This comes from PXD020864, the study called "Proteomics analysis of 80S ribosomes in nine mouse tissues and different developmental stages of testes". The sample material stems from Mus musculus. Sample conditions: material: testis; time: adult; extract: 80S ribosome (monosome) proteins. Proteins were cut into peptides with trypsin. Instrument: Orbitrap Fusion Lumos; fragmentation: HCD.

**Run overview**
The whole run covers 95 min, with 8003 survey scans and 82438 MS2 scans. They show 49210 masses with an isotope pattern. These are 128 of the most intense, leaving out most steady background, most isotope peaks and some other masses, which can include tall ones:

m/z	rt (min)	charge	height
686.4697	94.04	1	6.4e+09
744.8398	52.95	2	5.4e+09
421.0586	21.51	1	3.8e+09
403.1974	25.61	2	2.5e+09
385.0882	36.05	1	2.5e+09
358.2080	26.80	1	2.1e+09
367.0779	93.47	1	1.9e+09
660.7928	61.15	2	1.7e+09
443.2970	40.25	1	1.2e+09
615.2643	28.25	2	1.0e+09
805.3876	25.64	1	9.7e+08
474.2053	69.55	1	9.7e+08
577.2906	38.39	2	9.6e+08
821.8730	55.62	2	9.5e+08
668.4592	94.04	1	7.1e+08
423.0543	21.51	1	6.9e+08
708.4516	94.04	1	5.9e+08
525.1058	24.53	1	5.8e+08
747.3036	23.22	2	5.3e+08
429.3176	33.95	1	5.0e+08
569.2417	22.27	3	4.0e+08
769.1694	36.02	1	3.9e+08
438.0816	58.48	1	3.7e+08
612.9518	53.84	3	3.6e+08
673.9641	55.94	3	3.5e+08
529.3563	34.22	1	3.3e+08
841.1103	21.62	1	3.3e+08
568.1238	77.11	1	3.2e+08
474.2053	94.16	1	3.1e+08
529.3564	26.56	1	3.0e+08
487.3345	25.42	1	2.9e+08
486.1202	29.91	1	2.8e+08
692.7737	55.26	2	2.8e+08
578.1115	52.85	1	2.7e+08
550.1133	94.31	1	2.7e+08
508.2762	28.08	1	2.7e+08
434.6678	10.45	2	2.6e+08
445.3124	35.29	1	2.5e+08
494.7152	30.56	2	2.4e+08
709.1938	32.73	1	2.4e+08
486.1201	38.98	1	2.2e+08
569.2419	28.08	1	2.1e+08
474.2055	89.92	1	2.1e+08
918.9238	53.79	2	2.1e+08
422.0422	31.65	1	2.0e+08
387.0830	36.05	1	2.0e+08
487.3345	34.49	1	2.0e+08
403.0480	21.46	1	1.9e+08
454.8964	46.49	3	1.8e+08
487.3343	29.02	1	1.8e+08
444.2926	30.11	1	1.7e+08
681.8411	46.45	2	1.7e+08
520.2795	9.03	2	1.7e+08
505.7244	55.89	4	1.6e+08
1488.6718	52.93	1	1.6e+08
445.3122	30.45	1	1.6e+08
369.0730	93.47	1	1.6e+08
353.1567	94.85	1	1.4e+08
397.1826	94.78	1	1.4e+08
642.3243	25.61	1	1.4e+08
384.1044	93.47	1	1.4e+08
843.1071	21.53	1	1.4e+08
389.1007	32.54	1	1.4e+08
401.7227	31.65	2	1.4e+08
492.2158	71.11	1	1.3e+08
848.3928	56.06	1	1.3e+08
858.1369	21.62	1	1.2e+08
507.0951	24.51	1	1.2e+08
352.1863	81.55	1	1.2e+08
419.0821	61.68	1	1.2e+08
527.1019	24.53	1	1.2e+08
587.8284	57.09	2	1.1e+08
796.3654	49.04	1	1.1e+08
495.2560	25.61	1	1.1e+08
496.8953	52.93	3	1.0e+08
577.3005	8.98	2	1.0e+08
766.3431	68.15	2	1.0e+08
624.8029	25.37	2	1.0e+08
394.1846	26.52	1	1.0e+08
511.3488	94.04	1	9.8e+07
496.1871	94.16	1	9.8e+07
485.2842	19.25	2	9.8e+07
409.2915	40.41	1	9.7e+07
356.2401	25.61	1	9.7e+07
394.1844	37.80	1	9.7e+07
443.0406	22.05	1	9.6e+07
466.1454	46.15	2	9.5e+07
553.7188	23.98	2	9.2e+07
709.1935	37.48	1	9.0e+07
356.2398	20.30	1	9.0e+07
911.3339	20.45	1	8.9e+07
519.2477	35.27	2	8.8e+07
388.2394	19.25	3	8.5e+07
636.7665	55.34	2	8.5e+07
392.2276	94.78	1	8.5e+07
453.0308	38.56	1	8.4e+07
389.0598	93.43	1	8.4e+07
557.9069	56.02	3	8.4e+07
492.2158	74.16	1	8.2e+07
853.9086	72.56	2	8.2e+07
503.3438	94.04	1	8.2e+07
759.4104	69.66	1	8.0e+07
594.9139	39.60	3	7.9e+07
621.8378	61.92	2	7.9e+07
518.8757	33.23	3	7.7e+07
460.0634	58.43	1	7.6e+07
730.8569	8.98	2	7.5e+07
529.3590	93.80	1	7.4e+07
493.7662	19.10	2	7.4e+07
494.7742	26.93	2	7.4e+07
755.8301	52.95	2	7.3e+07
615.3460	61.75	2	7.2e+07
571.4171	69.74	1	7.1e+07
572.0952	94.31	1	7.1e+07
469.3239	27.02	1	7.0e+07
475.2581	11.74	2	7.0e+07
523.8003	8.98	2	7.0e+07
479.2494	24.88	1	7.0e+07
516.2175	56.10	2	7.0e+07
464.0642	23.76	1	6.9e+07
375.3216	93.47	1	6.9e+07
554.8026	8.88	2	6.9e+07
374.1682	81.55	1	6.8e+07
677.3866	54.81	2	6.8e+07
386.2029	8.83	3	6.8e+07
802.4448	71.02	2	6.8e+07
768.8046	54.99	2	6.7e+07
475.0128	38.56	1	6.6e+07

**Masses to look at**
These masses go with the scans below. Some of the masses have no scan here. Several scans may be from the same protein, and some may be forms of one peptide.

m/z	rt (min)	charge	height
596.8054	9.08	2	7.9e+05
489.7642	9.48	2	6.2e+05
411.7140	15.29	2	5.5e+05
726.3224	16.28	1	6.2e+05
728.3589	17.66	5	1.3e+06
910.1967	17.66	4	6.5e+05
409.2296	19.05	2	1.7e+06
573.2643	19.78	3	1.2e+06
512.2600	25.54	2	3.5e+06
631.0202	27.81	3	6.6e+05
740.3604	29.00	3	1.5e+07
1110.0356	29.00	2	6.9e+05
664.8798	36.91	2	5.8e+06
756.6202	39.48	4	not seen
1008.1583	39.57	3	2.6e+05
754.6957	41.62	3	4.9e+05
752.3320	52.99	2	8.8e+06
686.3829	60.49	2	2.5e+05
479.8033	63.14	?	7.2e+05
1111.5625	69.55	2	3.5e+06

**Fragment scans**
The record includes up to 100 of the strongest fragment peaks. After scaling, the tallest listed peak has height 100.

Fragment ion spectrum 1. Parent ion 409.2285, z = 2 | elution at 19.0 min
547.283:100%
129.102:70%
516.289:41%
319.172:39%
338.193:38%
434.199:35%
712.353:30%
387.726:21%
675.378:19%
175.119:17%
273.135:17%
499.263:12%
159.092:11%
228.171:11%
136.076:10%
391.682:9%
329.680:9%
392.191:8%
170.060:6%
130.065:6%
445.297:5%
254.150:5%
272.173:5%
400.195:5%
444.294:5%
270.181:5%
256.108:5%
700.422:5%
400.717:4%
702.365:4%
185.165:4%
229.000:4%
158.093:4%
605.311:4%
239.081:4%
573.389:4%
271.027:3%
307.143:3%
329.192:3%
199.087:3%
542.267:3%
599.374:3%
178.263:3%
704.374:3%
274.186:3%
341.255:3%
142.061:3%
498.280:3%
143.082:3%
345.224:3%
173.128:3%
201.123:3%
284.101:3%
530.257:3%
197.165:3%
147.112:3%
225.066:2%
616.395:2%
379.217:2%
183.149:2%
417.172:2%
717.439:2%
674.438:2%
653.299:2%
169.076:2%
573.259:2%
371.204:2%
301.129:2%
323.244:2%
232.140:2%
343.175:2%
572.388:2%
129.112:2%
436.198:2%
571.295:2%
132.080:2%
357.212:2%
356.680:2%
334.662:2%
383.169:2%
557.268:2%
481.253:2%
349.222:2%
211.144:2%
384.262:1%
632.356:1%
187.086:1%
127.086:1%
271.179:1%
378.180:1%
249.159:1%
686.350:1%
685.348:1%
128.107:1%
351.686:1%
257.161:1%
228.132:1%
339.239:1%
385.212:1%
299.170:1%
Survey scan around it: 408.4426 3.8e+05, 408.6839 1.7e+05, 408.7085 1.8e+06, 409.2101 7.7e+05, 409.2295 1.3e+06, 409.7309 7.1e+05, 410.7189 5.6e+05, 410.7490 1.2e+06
Ions assigned: immonium R = 129.112, b1 = 143.082, y1-NH3 = 158.093, y1 = 175.119, b2-NH3 = 254.150, b2 = 271.179, y3 = 319.172, y6-NH3^2 = 329.680, y6^2 = 338.193, internal KLD = 357.212, b3 = 384.262, p-NH3^2 = 400.717, y4-NH3 = 417.172, y4 = 434.199, y5-NH3 = 530.257, y5 = 547.283, y6 = 675.378
Hits:
#1 [+43.0058]-VKLDGSR [high]
Source protein: Small ribosomal subunit protein eS7 (Rps7, P62082)

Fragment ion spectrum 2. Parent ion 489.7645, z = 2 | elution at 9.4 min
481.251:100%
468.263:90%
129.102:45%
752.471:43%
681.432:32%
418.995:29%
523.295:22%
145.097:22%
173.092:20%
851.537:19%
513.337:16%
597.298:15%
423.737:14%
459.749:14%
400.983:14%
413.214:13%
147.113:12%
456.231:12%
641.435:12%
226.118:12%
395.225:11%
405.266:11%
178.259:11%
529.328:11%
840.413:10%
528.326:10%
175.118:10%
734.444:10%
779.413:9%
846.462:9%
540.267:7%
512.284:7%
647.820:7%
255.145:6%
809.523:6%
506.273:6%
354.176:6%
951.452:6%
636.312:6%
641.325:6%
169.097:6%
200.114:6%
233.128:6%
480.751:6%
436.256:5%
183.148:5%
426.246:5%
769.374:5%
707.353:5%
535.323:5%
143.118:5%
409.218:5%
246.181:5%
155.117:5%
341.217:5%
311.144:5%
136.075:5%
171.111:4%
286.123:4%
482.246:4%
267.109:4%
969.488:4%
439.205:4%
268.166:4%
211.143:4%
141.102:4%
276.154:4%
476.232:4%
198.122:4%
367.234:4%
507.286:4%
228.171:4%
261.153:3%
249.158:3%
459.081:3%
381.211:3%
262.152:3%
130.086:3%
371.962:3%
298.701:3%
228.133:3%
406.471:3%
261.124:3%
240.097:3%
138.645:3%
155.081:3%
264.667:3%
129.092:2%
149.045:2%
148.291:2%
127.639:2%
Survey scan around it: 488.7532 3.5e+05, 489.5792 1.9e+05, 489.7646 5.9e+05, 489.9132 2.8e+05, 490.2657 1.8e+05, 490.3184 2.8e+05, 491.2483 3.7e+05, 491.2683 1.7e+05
Ions assigned: y1 = 175.118, b1 = 200.114, y2-NH3 = 255.145, y5^2 = 262.152, b2-NH3 = 311.144, b6^2 = 354.176, y4-NH3 = 409.218, y4 = 426.246, b3-NH3 = 439.205, b3 = 456.231, p-H2O^2 = 480.751, p-NH3^2 = 481.251, y5-NH3 = 506.273, y5 = 523.295, b6 = 707.353, y7 = 779.413
Hits:
#1 [+43.0058]-RQQPPGPR [low]
Source protein: Y-box-binding protein 2 (Ybx2, Q9Z2C8), if the peptide is right

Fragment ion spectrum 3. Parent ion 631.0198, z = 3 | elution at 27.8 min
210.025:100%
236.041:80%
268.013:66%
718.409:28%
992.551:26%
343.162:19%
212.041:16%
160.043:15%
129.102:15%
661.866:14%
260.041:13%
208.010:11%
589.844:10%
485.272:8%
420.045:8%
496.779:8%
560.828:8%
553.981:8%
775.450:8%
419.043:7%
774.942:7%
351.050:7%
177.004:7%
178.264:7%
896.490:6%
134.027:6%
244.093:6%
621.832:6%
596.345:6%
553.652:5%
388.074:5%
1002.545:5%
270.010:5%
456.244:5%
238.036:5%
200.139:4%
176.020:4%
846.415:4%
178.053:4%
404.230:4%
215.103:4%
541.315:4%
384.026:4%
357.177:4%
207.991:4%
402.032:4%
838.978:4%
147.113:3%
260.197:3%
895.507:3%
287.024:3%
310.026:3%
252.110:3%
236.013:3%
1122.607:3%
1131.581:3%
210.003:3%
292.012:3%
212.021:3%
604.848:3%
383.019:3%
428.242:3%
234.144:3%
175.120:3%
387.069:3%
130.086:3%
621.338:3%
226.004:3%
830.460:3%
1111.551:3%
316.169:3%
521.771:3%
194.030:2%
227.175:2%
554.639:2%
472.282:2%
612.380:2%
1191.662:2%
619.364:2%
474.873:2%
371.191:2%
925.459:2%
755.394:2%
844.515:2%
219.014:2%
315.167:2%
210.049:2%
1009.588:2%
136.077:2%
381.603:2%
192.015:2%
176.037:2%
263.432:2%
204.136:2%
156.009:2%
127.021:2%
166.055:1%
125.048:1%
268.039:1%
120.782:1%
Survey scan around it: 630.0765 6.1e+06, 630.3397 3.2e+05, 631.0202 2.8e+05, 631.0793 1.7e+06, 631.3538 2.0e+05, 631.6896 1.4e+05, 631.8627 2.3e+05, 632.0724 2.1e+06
Ions assigned: y1-H2O = 129.102, y1-NH3 = 130.086, y1 = 147.113, y2 = 204.136, b2 = 215.103, a3 = 315.167, internal IMA = 316.169, b3 = 343.162, internal DQI = 357.177, y4-NH3 = 371.191, b4 = 456.244, y5 = 485.272, y11^2 = 496.779, y12^2 = 560.828, y13^2 = 596.345, y14^2 = 661.866, y15^2 = 718.409, y16^2 = 774.942, y16^2 iso1 = 775.450, y17-NH3^2 = 830.460, y17^2 = 838.978, y10 = 895.507, y18^2 = 896.490, y11 = 992.551
Hits:
#1 VDQIIMAKPAGGPKPPSGK [very high]
Source protein: T-complex protein 1 subunit theta (Cct8, P42932)

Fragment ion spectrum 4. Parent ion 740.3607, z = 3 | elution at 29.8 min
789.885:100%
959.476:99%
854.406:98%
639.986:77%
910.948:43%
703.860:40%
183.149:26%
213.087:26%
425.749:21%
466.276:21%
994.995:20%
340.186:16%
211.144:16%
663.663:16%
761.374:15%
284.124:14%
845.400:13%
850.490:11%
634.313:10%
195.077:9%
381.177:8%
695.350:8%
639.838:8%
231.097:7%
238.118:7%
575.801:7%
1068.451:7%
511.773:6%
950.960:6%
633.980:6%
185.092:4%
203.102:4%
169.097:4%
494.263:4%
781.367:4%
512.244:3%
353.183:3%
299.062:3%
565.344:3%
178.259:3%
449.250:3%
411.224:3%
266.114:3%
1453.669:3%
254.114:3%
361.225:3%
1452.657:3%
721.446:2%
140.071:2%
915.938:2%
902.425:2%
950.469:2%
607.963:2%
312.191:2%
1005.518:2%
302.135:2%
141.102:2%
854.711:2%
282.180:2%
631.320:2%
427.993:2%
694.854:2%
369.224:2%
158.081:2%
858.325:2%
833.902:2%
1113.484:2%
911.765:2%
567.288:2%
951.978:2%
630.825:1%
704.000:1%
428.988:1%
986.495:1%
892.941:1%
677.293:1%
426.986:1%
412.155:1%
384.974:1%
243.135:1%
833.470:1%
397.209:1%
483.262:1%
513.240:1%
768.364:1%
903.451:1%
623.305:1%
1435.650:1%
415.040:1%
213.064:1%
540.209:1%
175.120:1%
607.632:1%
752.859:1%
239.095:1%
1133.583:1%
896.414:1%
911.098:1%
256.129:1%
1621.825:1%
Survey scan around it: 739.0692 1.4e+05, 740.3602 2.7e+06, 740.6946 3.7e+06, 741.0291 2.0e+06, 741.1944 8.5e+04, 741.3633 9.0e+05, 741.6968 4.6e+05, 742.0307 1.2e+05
Ions assigned: internal AP-CO = 141.102, internal AP = 169.097, y1 = 175.120, internal PL-CO = 183.149, a2 = 203.102, internal PL = 211.144, b2-H2O = 213.087, b2 = 231.097, internal LE = 243.135, internal APL = 282.180, b3-H2O = 284.124, b3 = 302.135, internal PLE = 340.186, y6^2 = 361.225, y3 = 369.224, b4-H2O = 381.177, internal PLEG = 397.209, internal APLE = 411.224, y7^2 = 425.749, y4-NH3 = 449.250, y4 = 466.276, y8^2 = 483.262, b5-H2O = 494.263, y9^2 = 511.773, y5 = 565.344, y10-NH3^2 = 567.288, y10^2 = 575.801, b6-H2O = 623.305, y11-H2O^2 = 630.825, y11-NH3^2 = 631.320, y17^3 = 639.986, y18^3 = 663.663, y12-H2O^2 = 694.854, y12-NH3^2 = 695.350, y12^2 = 703.860, y6 = 721.446, y13-NH3^2 = 752.859, y13^2 = 761.374, y14-NH3^2 = 781.367, y14^2 = 789.885, y7-NH3 = 833.470, y15-H2O^2 = 845.400, y7 = 850.490, y15^2 = 854.406, y16^2 = 910.948, y17-H2O^2 = 950.469, y17-NH3^2 = 950.960, y17^2 = 959.476, y18^2 = 994.995, y9-NH3 = 1005.518
Hits:
#1 ETAPLEGDQQQGDERVPPPR [very high]
Source protein: Y-box-binding protein 2 (Ybx2, Q9Z2C8)

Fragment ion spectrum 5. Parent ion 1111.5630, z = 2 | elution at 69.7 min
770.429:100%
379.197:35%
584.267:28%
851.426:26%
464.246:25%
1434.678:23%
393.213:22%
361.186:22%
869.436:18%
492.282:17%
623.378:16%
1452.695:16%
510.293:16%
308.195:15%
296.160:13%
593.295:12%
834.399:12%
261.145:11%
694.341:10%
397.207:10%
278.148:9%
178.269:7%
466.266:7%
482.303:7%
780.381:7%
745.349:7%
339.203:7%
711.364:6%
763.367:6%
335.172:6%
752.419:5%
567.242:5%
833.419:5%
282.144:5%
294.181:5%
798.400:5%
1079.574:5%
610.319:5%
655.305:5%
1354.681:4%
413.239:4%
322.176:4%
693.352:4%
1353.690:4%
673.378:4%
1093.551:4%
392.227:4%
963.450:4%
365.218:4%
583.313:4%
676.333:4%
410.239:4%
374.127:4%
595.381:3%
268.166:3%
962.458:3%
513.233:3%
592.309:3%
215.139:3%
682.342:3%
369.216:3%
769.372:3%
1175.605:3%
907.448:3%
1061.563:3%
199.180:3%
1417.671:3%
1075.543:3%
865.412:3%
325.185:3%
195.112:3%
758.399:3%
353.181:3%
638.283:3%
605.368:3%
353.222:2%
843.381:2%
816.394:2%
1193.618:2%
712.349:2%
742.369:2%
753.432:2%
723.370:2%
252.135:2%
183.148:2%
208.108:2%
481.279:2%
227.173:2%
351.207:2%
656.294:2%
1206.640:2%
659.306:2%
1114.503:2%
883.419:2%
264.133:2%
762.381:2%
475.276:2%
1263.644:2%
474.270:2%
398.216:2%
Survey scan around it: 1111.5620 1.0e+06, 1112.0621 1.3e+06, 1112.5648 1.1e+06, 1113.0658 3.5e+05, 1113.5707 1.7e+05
Ions assigned: internal PP = 195.112, internal IL-CO = 199.180, b2-H2O = 208.108, internal TI = 215.139, internal IL = 227.173, y2 = 261.145, internal PPT-H2O = 278.148, internal PPT = 296.160, b3-NH3 = 322.176, internal PIN = 325.185, b3 = 339.203, internal SAPI = 369.216, b4-H2O = 392.227, b4-NH3 = 393.213, internal PPTT = 397.207, b4 = 410.239, internal PTTI = 413.239, b5-NH3 = 464.246, y4 = 475.276, b5 = 481.279, internal PPTTI = 510.293, internal PIAAET = 583.313, internal PINSGD = 584.267, b6-H2O = 592.309, b6-NH3 = 593.295, b6 = 610.319, internal PPTTIL = 623.378, y6 = 673.378, b7-H2O = 693.352, b7-NH3 = 694.341, b7 = 711.364, y7-H2O = 752.419, y7 = 770.429, b8-H2O = 780.381, b8 = 798.400, b9-H2O = 851.426, b9 = 869.436, b11-H2O = 1061.563, b11 = 1079.574, b12-H2O = 1175.605, b12 = 1193.618, y13 = 1353.690, y13 iso1 = 1354.681, b15-H2O = 1434.678, b15 = 1452.695
Hits:
#1 QPIAAETSAPINSGDPPTTILE [very high]
Source protein: Y-box-binding protein 2 (Ybx2, Q9Z2C8)

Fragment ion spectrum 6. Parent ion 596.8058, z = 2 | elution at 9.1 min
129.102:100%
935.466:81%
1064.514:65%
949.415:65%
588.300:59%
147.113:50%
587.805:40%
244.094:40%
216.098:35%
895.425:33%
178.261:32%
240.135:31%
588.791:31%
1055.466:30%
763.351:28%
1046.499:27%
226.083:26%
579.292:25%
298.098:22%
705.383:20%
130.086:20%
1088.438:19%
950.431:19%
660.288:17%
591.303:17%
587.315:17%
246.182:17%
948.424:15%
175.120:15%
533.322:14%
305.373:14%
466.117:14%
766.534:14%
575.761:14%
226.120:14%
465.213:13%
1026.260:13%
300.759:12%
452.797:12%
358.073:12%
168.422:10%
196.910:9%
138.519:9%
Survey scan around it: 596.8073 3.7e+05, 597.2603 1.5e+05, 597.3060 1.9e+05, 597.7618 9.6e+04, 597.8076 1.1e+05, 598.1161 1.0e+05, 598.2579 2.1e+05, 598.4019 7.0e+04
Ions assigned: y1-H2O = 129.102, y1-NH3 = 130.086, y1 = 147.113, b2-H2O = 240.135, y2 = 246.182, b9-H2O^2 = 465.213, y5 = 533.322, p-H2O^2 = 587.805, p-NH3^2 = 588.300, b6 = 660.288, y7 = 705.383, y9 = 935.466, b10 = 1046.499, y10 = 1064.514
Hits:
#1 KETEGDVTSVK [very high]
Source protein: T-complex protein 1 subunit theta (Cct8, P42932)

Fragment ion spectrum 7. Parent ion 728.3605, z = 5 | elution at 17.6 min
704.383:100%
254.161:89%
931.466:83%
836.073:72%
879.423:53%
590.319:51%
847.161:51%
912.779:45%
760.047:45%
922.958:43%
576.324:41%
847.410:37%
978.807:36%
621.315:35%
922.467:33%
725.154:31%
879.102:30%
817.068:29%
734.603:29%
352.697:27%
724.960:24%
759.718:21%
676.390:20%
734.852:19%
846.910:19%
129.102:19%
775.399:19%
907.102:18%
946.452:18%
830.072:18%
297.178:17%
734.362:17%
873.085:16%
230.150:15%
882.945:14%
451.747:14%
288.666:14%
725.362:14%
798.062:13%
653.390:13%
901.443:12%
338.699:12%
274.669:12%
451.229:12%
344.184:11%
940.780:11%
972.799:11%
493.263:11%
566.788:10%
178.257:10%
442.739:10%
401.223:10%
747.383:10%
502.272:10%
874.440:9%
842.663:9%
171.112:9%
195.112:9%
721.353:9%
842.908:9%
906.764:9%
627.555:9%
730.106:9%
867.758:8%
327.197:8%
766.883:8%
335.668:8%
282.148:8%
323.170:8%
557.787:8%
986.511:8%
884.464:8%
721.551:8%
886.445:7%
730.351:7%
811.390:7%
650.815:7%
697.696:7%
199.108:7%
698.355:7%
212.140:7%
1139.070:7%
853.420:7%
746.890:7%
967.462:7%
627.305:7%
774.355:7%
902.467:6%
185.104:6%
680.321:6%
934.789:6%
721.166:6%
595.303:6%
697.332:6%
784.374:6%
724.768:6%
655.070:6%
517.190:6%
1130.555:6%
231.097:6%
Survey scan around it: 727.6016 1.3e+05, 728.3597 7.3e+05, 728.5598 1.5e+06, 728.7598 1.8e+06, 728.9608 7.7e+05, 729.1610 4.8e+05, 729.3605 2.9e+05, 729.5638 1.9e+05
Ions assigned: internal PT-CO = 171.112, internal PP = 195.112, internal PT = 199.108, internal TK-H2O = 212.140, internal TK = 230.150, internal TE = 231.097, b2 = 254.161, b5^2 = 288.666, internal PPQ = 323.170, y5^2 = 327.197, b6-NH3^2 = 344.184, b6^2 = 352.697, b7^2 = 401.223, b8-H2O^2 = 442.739, internal PPQQ = 451.229, b8^2 = 451.747, b9-H2O^2 = 493.263, b9^2 = 502.272, b10-H2O^2 = 557.787, b10^2 = 566.788, b5 = 576.324, y10^2 = 590.319, b11^2 = 595.303, y17^3 = 621.315, y5 = 653.390, a6 = 676.390, y19^3 = 697.696, y12^2 = 698.355, b6 = 704.383, p-H2O^5 = 724.768, p-NH3^5 = 724.960, p-NH3^5 iso1 = 725.154, p-NH3^5 iso2 = 725.362, y13^2 = 746.890, y21^3 = 759.718, y21^3 iso1 = 760.047, y14-NH3^2 = 766.883, b15^2 = 774.355, y14^2 = 775.399, y22^3 = 798.062, y23^3 = 817.068, y24^3 = 836.073, y16-NH3^2 = 874.440, y25^3 = 879.102, y16^2 = 882.945, b8-H2O = 884.464, y26^3 = 912.779, y17-H2O^2 = 922.467, y17-NH3^2 = 922.958, y17^2 = 931.466, y27^3 = 946.452, y28^3 = 978.807, b9-NH3 = 986.511, y21-NH3^2 = 1130.555, y21^2 = 1139.070
Hits:
#1 PRPPQQPTTEGGDGETKPSQGPTDGSRPEPQRPR [very high]
Source protein: Y-box-binding protein 2 (Ybx2, Q9Z2C8)

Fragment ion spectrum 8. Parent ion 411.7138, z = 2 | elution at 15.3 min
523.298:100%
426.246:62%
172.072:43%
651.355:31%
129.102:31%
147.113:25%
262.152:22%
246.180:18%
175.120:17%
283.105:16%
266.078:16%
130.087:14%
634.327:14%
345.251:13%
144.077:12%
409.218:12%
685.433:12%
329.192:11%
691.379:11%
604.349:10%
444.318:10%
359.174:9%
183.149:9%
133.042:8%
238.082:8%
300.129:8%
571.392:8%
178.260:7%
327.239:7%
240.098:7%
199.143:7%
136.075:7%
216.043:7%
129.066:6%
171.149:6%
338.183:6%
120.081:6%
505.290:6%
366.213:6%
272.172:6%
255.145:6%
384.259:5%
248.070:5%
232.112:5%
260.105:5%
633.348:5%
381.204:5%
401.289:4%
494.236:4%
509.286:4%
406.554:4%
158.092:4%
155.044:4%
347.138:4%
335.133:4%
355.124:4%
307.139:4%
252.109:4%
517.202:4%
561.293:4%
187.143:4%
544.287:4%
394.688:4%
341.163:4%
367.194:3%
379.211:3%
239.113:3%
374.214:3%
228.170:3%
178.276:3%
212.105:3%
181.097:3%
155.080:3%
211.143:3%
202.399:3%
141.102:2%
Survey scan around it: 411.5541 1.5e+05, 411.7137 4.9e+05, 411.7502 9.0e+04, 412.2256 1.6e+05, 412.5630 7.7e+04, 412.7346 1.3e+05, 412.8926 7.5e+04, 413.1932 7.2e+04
Ions assigned: a1 = 144.077, internal PG = 155.080, y1-NH3 = 158.092, b1 = 172.072, y1 = 175.120, y2-NH3 = 255.145, y5^2 = 262.152, y2 = 272.172, b2-NH3 = 283.105, b2 = 300.129, y3 = 329.192, y4-NH3 = 409.218, y4 = 426.246, b4 = 494.236, y5 = 523.298, y6-NH3 = 634.327, y6 = 651.355
Hits:
#1 [+43.0058]-QQPPGPR [high]
Source protein: Y-box-binding protein 2 (Ybx2, Q9Z2C8)

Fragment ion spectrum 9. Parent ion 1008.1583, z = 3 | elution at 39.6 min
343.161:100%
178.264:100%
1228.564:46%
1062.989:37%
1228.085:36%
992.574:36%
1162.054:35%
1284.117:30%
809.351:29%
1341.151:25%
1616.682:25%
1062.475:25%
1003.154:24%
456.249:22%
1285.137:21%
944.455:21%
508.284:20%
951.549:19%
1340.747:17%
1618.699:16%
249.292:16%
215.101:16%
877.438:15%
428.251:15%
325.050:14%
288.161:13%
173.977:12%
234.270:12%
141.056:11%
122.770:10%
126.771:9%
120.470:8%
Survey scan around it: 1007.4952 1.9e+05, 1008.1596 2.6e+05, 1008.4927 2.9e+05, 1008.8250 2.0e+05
Relative to scan 3, this peptide measures about 1131.42 Da heavier. Recurring here: that scan's b2, b3 and b4. Shifted by that mass, divided by the ion's charge: scan 3's y5 to 1616.682 (y14 here), y11^2 to 1062.475 (y20^2 here), y13^2 to 1162.054 (y22^2 here), y15^2 to 1284.117 (y24^2 here).
Ions assigned: b2 = 215.101, b3 = 343.161, a4 = 428.251, b4 = 456.249, internal PAGGPK = 508.284, b20-NH3^2 = 992.574, y20^2 = 1062.475, y22^2 = 1162.054, y24^2 = 1284.117, y14 = 1616.682
Hits:
#1 VDQIIMAKPAGGPKPPSGKKDWDDDQND [low]
Source protein: T-complex protein 1 subunit theta (Cct8, P42932), if the peptide is right

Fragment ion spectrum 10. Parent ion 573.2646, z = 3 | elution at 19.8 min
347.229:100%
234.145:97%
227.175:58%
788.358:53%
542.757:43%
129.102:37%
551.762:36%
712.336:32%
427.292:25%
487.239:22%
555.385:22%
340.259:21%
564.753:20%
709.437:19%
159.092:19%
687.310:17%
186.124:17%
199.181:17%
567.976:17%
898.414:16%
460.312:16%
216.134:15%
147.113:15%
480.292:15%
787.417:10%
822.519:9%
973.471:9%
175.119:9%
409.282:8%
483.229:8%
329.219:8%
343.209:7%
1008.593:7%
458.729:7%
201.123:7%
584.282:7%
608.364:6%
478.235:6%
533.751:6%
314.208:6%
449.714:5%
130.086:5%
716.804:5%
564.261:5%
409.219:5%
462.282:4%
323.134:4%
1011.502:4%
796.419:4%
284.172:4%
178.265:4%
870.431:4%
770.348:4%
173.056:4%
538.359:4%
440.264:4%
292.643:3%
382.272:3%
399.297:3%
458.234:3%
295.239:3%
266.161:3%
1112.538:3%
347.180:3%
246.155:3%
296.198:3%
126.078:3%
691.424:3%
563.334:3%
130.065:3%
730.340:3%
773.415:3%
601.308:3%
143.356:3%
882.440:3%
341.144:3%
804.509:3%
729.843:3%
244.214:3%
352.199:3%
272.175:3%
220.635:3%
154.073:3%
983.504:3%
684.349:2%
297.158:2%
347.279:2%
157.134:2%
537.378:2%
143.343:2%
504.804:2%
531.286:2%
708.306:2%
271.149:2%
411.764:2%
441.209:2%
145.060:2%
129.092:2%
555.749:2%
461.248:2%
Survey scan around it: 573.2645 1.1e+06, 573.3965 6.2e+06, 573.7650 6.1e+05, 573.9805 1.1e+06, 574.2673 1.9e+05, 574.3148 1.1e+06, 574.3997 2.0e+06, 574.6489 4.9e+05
Ions assigned: y1 = 175.119, y5-NH3^2 = 292.643, y8^2 = 458.729, b4 = 487.239, y10-H2O^2 = 542.757, y10^2 = 551.762, y5-NH3 = 584.282, y5 = 601.308, b6 = 687.310, y6-H2O = 712.336, y6 = 730.340
Hits:
#1 KTC[+57.0215]PEADVSEPQNSR [high]
Source protein: Protein phosphatase EYA4 (Eya4, Q9Z191)

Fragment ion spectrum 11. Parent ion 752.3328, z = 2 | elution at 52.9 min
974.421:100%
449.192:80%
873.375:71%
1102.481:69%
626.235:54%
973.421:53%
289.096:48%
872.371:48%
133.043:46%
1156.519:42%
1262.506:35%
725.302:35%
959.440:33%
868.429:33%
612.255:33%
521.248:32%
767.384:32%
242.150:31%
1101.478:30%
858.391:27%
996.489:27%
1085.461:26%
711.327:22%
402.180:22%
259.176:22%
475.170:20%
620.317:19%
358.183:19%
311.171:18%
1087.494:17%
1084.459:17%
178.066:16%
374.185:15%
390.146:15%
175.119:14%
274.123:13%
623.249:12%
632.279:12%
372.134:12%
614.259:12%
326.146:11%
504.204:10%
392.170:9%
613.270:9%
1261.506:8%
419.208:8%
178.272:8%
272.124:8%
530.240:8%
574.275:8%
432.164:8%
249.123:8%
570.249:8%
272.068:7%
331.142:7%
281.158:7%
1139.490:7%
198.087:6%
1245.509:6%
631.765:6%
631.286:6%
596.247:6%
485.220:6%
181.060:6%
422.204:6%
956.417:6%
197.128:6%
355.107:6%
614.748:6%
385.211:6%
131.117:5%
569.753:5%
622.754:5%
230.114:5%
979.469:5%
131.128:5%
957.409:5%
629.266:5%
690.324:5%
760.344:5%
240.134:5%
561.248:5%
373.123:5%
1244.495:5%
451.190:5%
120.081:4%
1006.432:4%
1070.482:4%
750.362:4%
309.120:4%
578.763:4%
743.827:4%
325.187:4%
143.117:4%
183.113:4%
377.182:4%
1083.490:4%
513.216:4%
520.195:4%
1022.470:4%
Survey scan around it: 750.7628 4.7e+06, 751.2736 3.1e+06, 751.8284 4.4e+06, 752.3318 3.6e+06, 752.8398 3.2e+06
Ions assigned: none
Hits: not identified

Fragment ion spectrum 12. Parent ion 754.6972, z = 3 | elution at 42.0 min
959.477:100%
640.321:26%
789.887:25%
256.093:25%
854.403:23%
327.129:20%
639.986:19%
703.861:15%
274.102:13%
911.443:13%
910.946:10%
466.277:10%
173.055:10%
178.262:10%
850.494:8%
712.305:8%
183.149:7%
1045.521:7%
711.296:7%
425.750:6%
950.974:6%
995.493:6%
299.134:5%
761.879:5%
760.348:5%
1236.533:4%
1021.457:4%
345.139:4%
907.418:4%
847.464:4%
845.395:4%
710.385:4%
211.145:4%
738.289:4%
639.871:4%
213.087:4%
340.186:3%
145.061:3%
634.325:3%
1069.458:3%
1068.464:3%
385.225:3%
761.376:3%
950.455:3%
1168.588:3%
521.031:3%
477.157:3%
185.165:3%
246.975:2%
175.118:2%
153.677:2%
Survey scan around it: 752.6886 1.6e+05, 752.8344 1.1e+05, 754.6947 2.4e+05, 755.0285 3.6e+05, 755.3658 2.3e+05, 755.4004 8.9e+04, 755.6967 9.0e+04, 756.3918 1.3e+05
Compared with scan 4, this peptide measures about 43.01 Da heavier. The peaks in common include scan 4's y7^2, y12^2, y13^2, y14^2, y15^2, y16^2, y17^2 and y17^3. Shifted by that mass: scan 4's b2 to 274.102, b3 to 345.139.
Ions assigned: a1 = 145.061, b1 = 173.055, y1 = 175.118, internal PL-CO = 183.149, internal PL = 211.145, b2-H2O = 256.093, b2 = 274.102, b3-H2O = 327.129, internal PLE = 340.186, b3 = 345.139, y7^2 = 425.750, y4 = 466.277, y17^3 = 639.986, y17^3 iso1 = 640.321, y12^2 = 703.861, y13^2 = 761.376, y13^2 iso1 = 761.879, y14^2 = 789.887, y15-H2O^2 = 845.395, y7 = 850.494, y15^2 = 854.403, y16^2 = 910.946, y16^2 iso1 = 911.443, y17-H2O^2 = 950.455, y17-NH3^2 = 950.974, y17^2 = 959.477, y19^2 = 1045.521
Hits:
#1 [+43.0058]-ETAPLEGDQQQGDERVPPPR [high]
Source protein: Y-box-binding protein 2 (Ybx2, Q9Z2C8)

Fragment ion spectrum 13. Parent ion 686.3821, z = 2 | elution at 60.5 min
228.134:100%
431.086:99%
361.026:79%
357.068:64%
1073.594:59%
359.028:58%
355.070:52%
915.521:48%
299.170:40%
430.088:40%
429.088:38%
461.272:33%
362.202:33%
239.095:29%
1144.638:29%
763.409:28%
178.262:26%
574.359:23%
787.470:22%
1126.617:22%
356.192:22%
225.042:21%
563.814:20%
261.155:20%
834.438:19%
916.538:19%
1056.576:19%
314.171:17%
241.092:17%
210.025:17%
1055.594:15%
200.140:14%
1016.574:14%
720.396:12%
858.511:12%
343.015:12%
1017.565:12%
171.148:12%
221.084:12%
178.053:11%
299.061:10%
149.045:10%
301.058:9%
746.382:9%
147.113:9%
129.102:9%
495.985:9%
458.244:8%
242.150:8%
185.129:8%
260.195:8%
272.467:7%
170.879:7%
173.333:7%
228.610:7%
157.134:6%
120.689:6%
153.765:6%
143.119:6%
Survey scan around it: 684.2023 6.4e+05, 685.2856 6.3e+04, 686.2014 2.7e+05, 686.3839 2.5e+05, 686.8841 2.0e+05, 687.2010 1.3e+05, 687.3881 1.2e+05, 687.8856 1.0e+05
Ions assigned: y1-H2O = 129.102, y1 = 147.113, a2 = 200.140, b2 = 228.134, internal IAG = 242.150, y3 = 261.155, b3 = 299.170, b4 = 356.192, y4 = 362.202, y5 = 461.272, y13-H2O^2 = 563.814, y6 = 574.359, y8 = 787.470, y9 = 858.511, y10 = 915.521, y11 = 1016.574, y12-H2O = 1055.594, y12-NH3 = 1056.576, y12 = 1073.594, y13-H2O = 1126.617, y13 = 1144.638
Hits:
#1 [+43.0058]-AIAGTGANVIVTGGK [high]
Source protein: T-complex protein 1 subunit theta (Cct8, P42932)

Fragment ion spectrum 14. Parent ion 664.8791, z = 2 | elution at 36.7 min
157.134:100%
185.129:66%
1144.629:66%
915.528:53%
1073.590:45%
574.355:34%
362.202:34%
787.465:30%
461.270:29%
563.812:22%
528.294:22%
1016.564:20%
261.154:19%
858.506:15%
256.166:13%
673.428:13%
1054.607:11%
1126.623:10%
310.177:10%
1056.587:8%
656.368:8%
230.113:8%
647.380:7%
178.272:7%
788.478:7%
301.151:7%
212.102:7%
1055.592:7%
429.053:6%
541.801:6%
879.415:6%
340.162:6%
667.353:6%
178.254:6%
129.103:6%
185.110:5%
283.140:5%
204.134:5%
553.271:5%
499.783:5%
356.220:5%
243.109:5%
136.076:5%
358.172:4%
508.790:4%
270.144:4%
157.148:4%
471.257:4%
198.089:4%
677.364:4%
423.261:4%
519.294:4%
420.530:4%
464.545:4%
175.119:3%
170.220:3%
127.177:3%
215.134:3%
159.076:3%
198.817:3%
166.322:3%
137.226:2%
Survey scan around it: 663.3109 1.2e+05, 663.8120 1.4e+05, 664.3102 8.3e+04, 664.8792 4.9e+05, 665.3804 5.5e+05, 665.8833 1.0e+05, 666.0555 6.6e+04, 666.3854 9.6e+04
Against scan 13, this peptide measures about 43.01 Da lighter. Shared peaks include scan 13's y5, y6, y8, y9, y10, y11, y12 and y13. Moved by the same mass: that scan's b2 to 185.129, b3 to 256.166.
Ions assigned: y1-H2O = 129.103, a2 = 157.134, internal GT = 159.076, b2 = 185.129, y2 = 204.134, internal AGT-H2O = 212.102, internal AGT = 230.113, internal GAN = 243.109, b3 = 256.166, y3 = 261.154, y4 = 362.202, y5 = 461.270, b6 = 471.257, y11-H2O^2 = 499.783, y11^2 = 508.790, y12-H2O^2 = 528.294, y13-H2O^2 = 563.812, y6 = 574.355, p-NH3^2 = 656.368, y7 = 673.428, y8 = 787.465, y9 = 858.506, y10 = 915.528, y11 = 1016.564, y12-H2O = 1055.592, y12-H2O iso1 = 1056.587, y12 = 1073.590, y13-H2O = 1126.623, y13 = 1144.629
Hits:
#1 AIAGTGANVIVTGGK [very high]
Source protein: T-complex protein 1 subunit theta (Cct8, P42932)

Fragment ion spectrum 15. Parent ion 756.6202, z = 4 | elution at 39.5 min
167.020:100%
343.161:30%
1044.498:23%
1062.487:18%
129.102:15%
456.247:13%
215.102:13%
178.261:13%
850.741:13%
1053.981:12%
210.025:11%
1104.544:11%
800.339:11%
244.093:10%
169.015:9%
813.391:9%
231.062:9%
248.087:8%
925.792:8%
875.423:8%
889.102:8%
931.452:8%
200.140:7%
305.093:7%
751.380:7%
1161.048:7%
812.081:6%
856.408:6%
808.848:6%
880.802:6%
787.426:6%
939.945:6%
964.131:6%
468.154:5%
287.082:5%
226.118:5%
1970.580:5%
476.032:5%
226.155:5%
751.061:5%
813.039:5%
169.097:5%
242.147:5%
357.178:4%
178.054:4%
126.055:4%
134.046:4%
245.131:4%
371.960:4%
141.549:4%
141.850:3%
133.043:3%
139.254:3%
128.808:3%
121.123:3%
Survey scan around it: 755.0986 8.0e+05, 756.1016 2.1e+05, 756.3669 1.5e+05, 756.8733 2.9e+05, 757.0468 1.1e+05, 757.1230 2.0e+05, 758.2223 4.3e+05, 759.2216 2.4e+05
Ions assigned: y1 = 134.046, b2 = 215.102, internal PAG = 226.118, y2-NH3 = 231.062, y2 = 248.087, b3 = 343.161, internal DQI = 357.178, b4 = 456.247, y14-NH3^2 = 800.339, y14^2 = 808.848, y24^3 = 856.408, b26^3 = 925.792, y20-NH3^2 = 1053.981, y20^2 = 1062.487
Hits:
#1 VDQIIMAKPAGGPKPPSGKKDWDDDQND with an M+1 precursor [high]
Source protein: T-complex protein 1 subunit theta (Cct8, P42932)

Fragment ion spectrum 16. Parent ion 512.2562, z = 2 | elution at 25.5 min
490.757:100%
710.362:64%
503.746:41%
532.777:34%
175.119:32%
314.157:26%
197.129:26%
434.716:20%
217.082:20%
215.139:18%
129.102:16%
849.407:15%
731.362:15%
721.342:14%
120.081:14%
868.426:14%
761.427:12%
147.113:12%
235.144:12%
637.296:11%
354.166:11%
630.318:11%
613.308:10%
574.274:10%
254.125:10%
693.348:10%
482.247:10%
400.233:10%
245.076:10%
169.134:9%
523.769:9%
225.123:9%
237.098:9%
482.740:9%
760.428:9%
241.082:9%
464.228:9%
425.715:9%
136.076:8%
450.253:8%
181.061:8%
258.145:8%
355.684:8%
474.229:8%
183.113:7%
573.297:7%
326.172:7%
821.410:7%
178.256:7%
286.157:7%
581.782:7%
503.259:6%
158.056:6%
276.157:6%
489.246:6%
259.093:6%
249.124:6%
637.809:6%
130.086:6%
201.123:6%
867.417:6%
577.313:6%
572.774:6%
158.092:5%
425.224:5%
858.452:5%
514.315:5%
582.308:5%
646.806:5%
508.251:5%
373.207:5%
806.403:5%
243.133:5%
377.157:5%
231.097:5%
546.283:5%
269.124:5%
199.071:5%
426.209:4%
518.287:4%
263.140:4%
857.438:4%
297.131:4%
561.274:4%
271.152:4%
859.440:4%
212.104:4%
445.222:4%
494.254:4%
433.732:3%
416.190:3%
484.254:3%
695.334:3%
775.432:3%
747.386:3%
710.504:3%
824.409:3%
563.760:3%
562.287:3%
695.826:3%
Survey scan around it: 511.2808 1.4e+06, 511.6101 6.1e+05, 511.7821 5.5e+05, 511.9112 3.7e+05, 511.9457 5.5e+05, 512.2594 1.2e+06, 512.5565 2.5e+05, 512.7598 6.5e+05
Ions assigned: immonium F = 120.081, immonium Y = 136.076, b1 = 158.056, y1-NH3 = 158.092, y1 = 175.119, b2-NH3 = 297.131, b2 = 314.157, y5^2 = 355.684, y6-NH3^2 = 425.224, y6^2 = 433.732, p-H2O^2 = 503.259, p-NH3^2 = 503.746, a4 = 546.283, b4 = 574.274, y4 = 613.308, a5 = 693.348, y5 = 710.362, b5 = 721.342, a6 = 821.410, b6 = 849.407
Hits:
#1 [+43.0058]-NRPYFQR [moderate]
Source protein: Y-box-binding protein 2 (Ybx2, Q9Z2C8), if the peptide is right

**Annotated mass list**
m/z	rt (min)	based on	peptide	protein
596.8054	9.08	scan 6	KETEGDVTSVK	Cct8
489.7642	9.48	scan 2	[+43.0058]-RQQPPGPR (only a guess)	Ybx2, if the peptide is right
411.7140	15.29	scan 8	[+43.0058]-QQPPGPR	Ybx2
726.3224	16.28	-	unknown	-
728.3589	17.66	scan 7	PRPPQQPTTEGGDGETKPSQGPTDGSRPEPQRPR	Ybx2
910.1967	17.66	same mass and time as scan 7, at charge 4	PRPPQQPTTEGGDGETKPSQGPTDGSRPEPQRPR	Ybx2
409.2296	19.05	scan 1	[+43.0058]-VKLDGSR	Rps7
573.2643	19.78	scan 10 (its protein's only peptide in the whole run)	KTC[+57.0215]PEADVSEPQNSR	Eya4 (rests on one peptide)
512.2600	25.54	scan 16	[+43.0058]-NRPYFQR (uncertain)	Ybx2, if the peptide is right
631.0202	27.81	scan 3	VDQIIMAKPAGGPKPPSGK	Cct8
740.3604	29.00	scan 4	ETAPLEGDQQQGDERVPPPR	Ybx2
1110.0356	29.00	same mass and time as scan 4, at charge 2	ETAPLEGDQQQGDERVPPPR	Ybx2
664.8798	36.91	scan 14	AIAGTGANVIVTGGK	Cct8
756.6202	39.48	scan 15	VDQIIMAKPAGGPKPPSGKKDWDDDQND with an M+1 precursor	Cct8
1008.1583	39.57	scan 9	VDQIIMAKPAGGPKPPSGKKDWDDDQND (uncertain)	Cct8, if the peptide is right
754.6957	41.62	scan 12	[+43.0058]-ETAPLEGDQQQGDERVPPPR	Ybx2
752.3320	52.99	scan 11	unknown	-
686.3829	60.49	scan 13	[+43.0058]-AIAGTGANVIVTGGK	Cct8
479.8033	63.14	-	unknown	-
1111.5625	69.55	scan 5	QPIAAETSAPINSGDPPTTILE	Ybx2

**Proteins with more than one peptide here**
- Scans 3, 6, 13, 14 and 15: 4 peptides of T-complex protein 1 subunit theta (Cct8, P42932). These scans cover residues 225-235, 282-296 and 521-548 of its 548 residues. Scan 9 may belong here too.
- Scans 4, 5, 7, 8 and 12: 4 peptides of Y-box-binding protein 2 (Ybx2, Q9Z2C8). These scans cover residues 259-278, 289-322 and 332-360 of its 360 residues. Scans 2 and 16 may belong here too.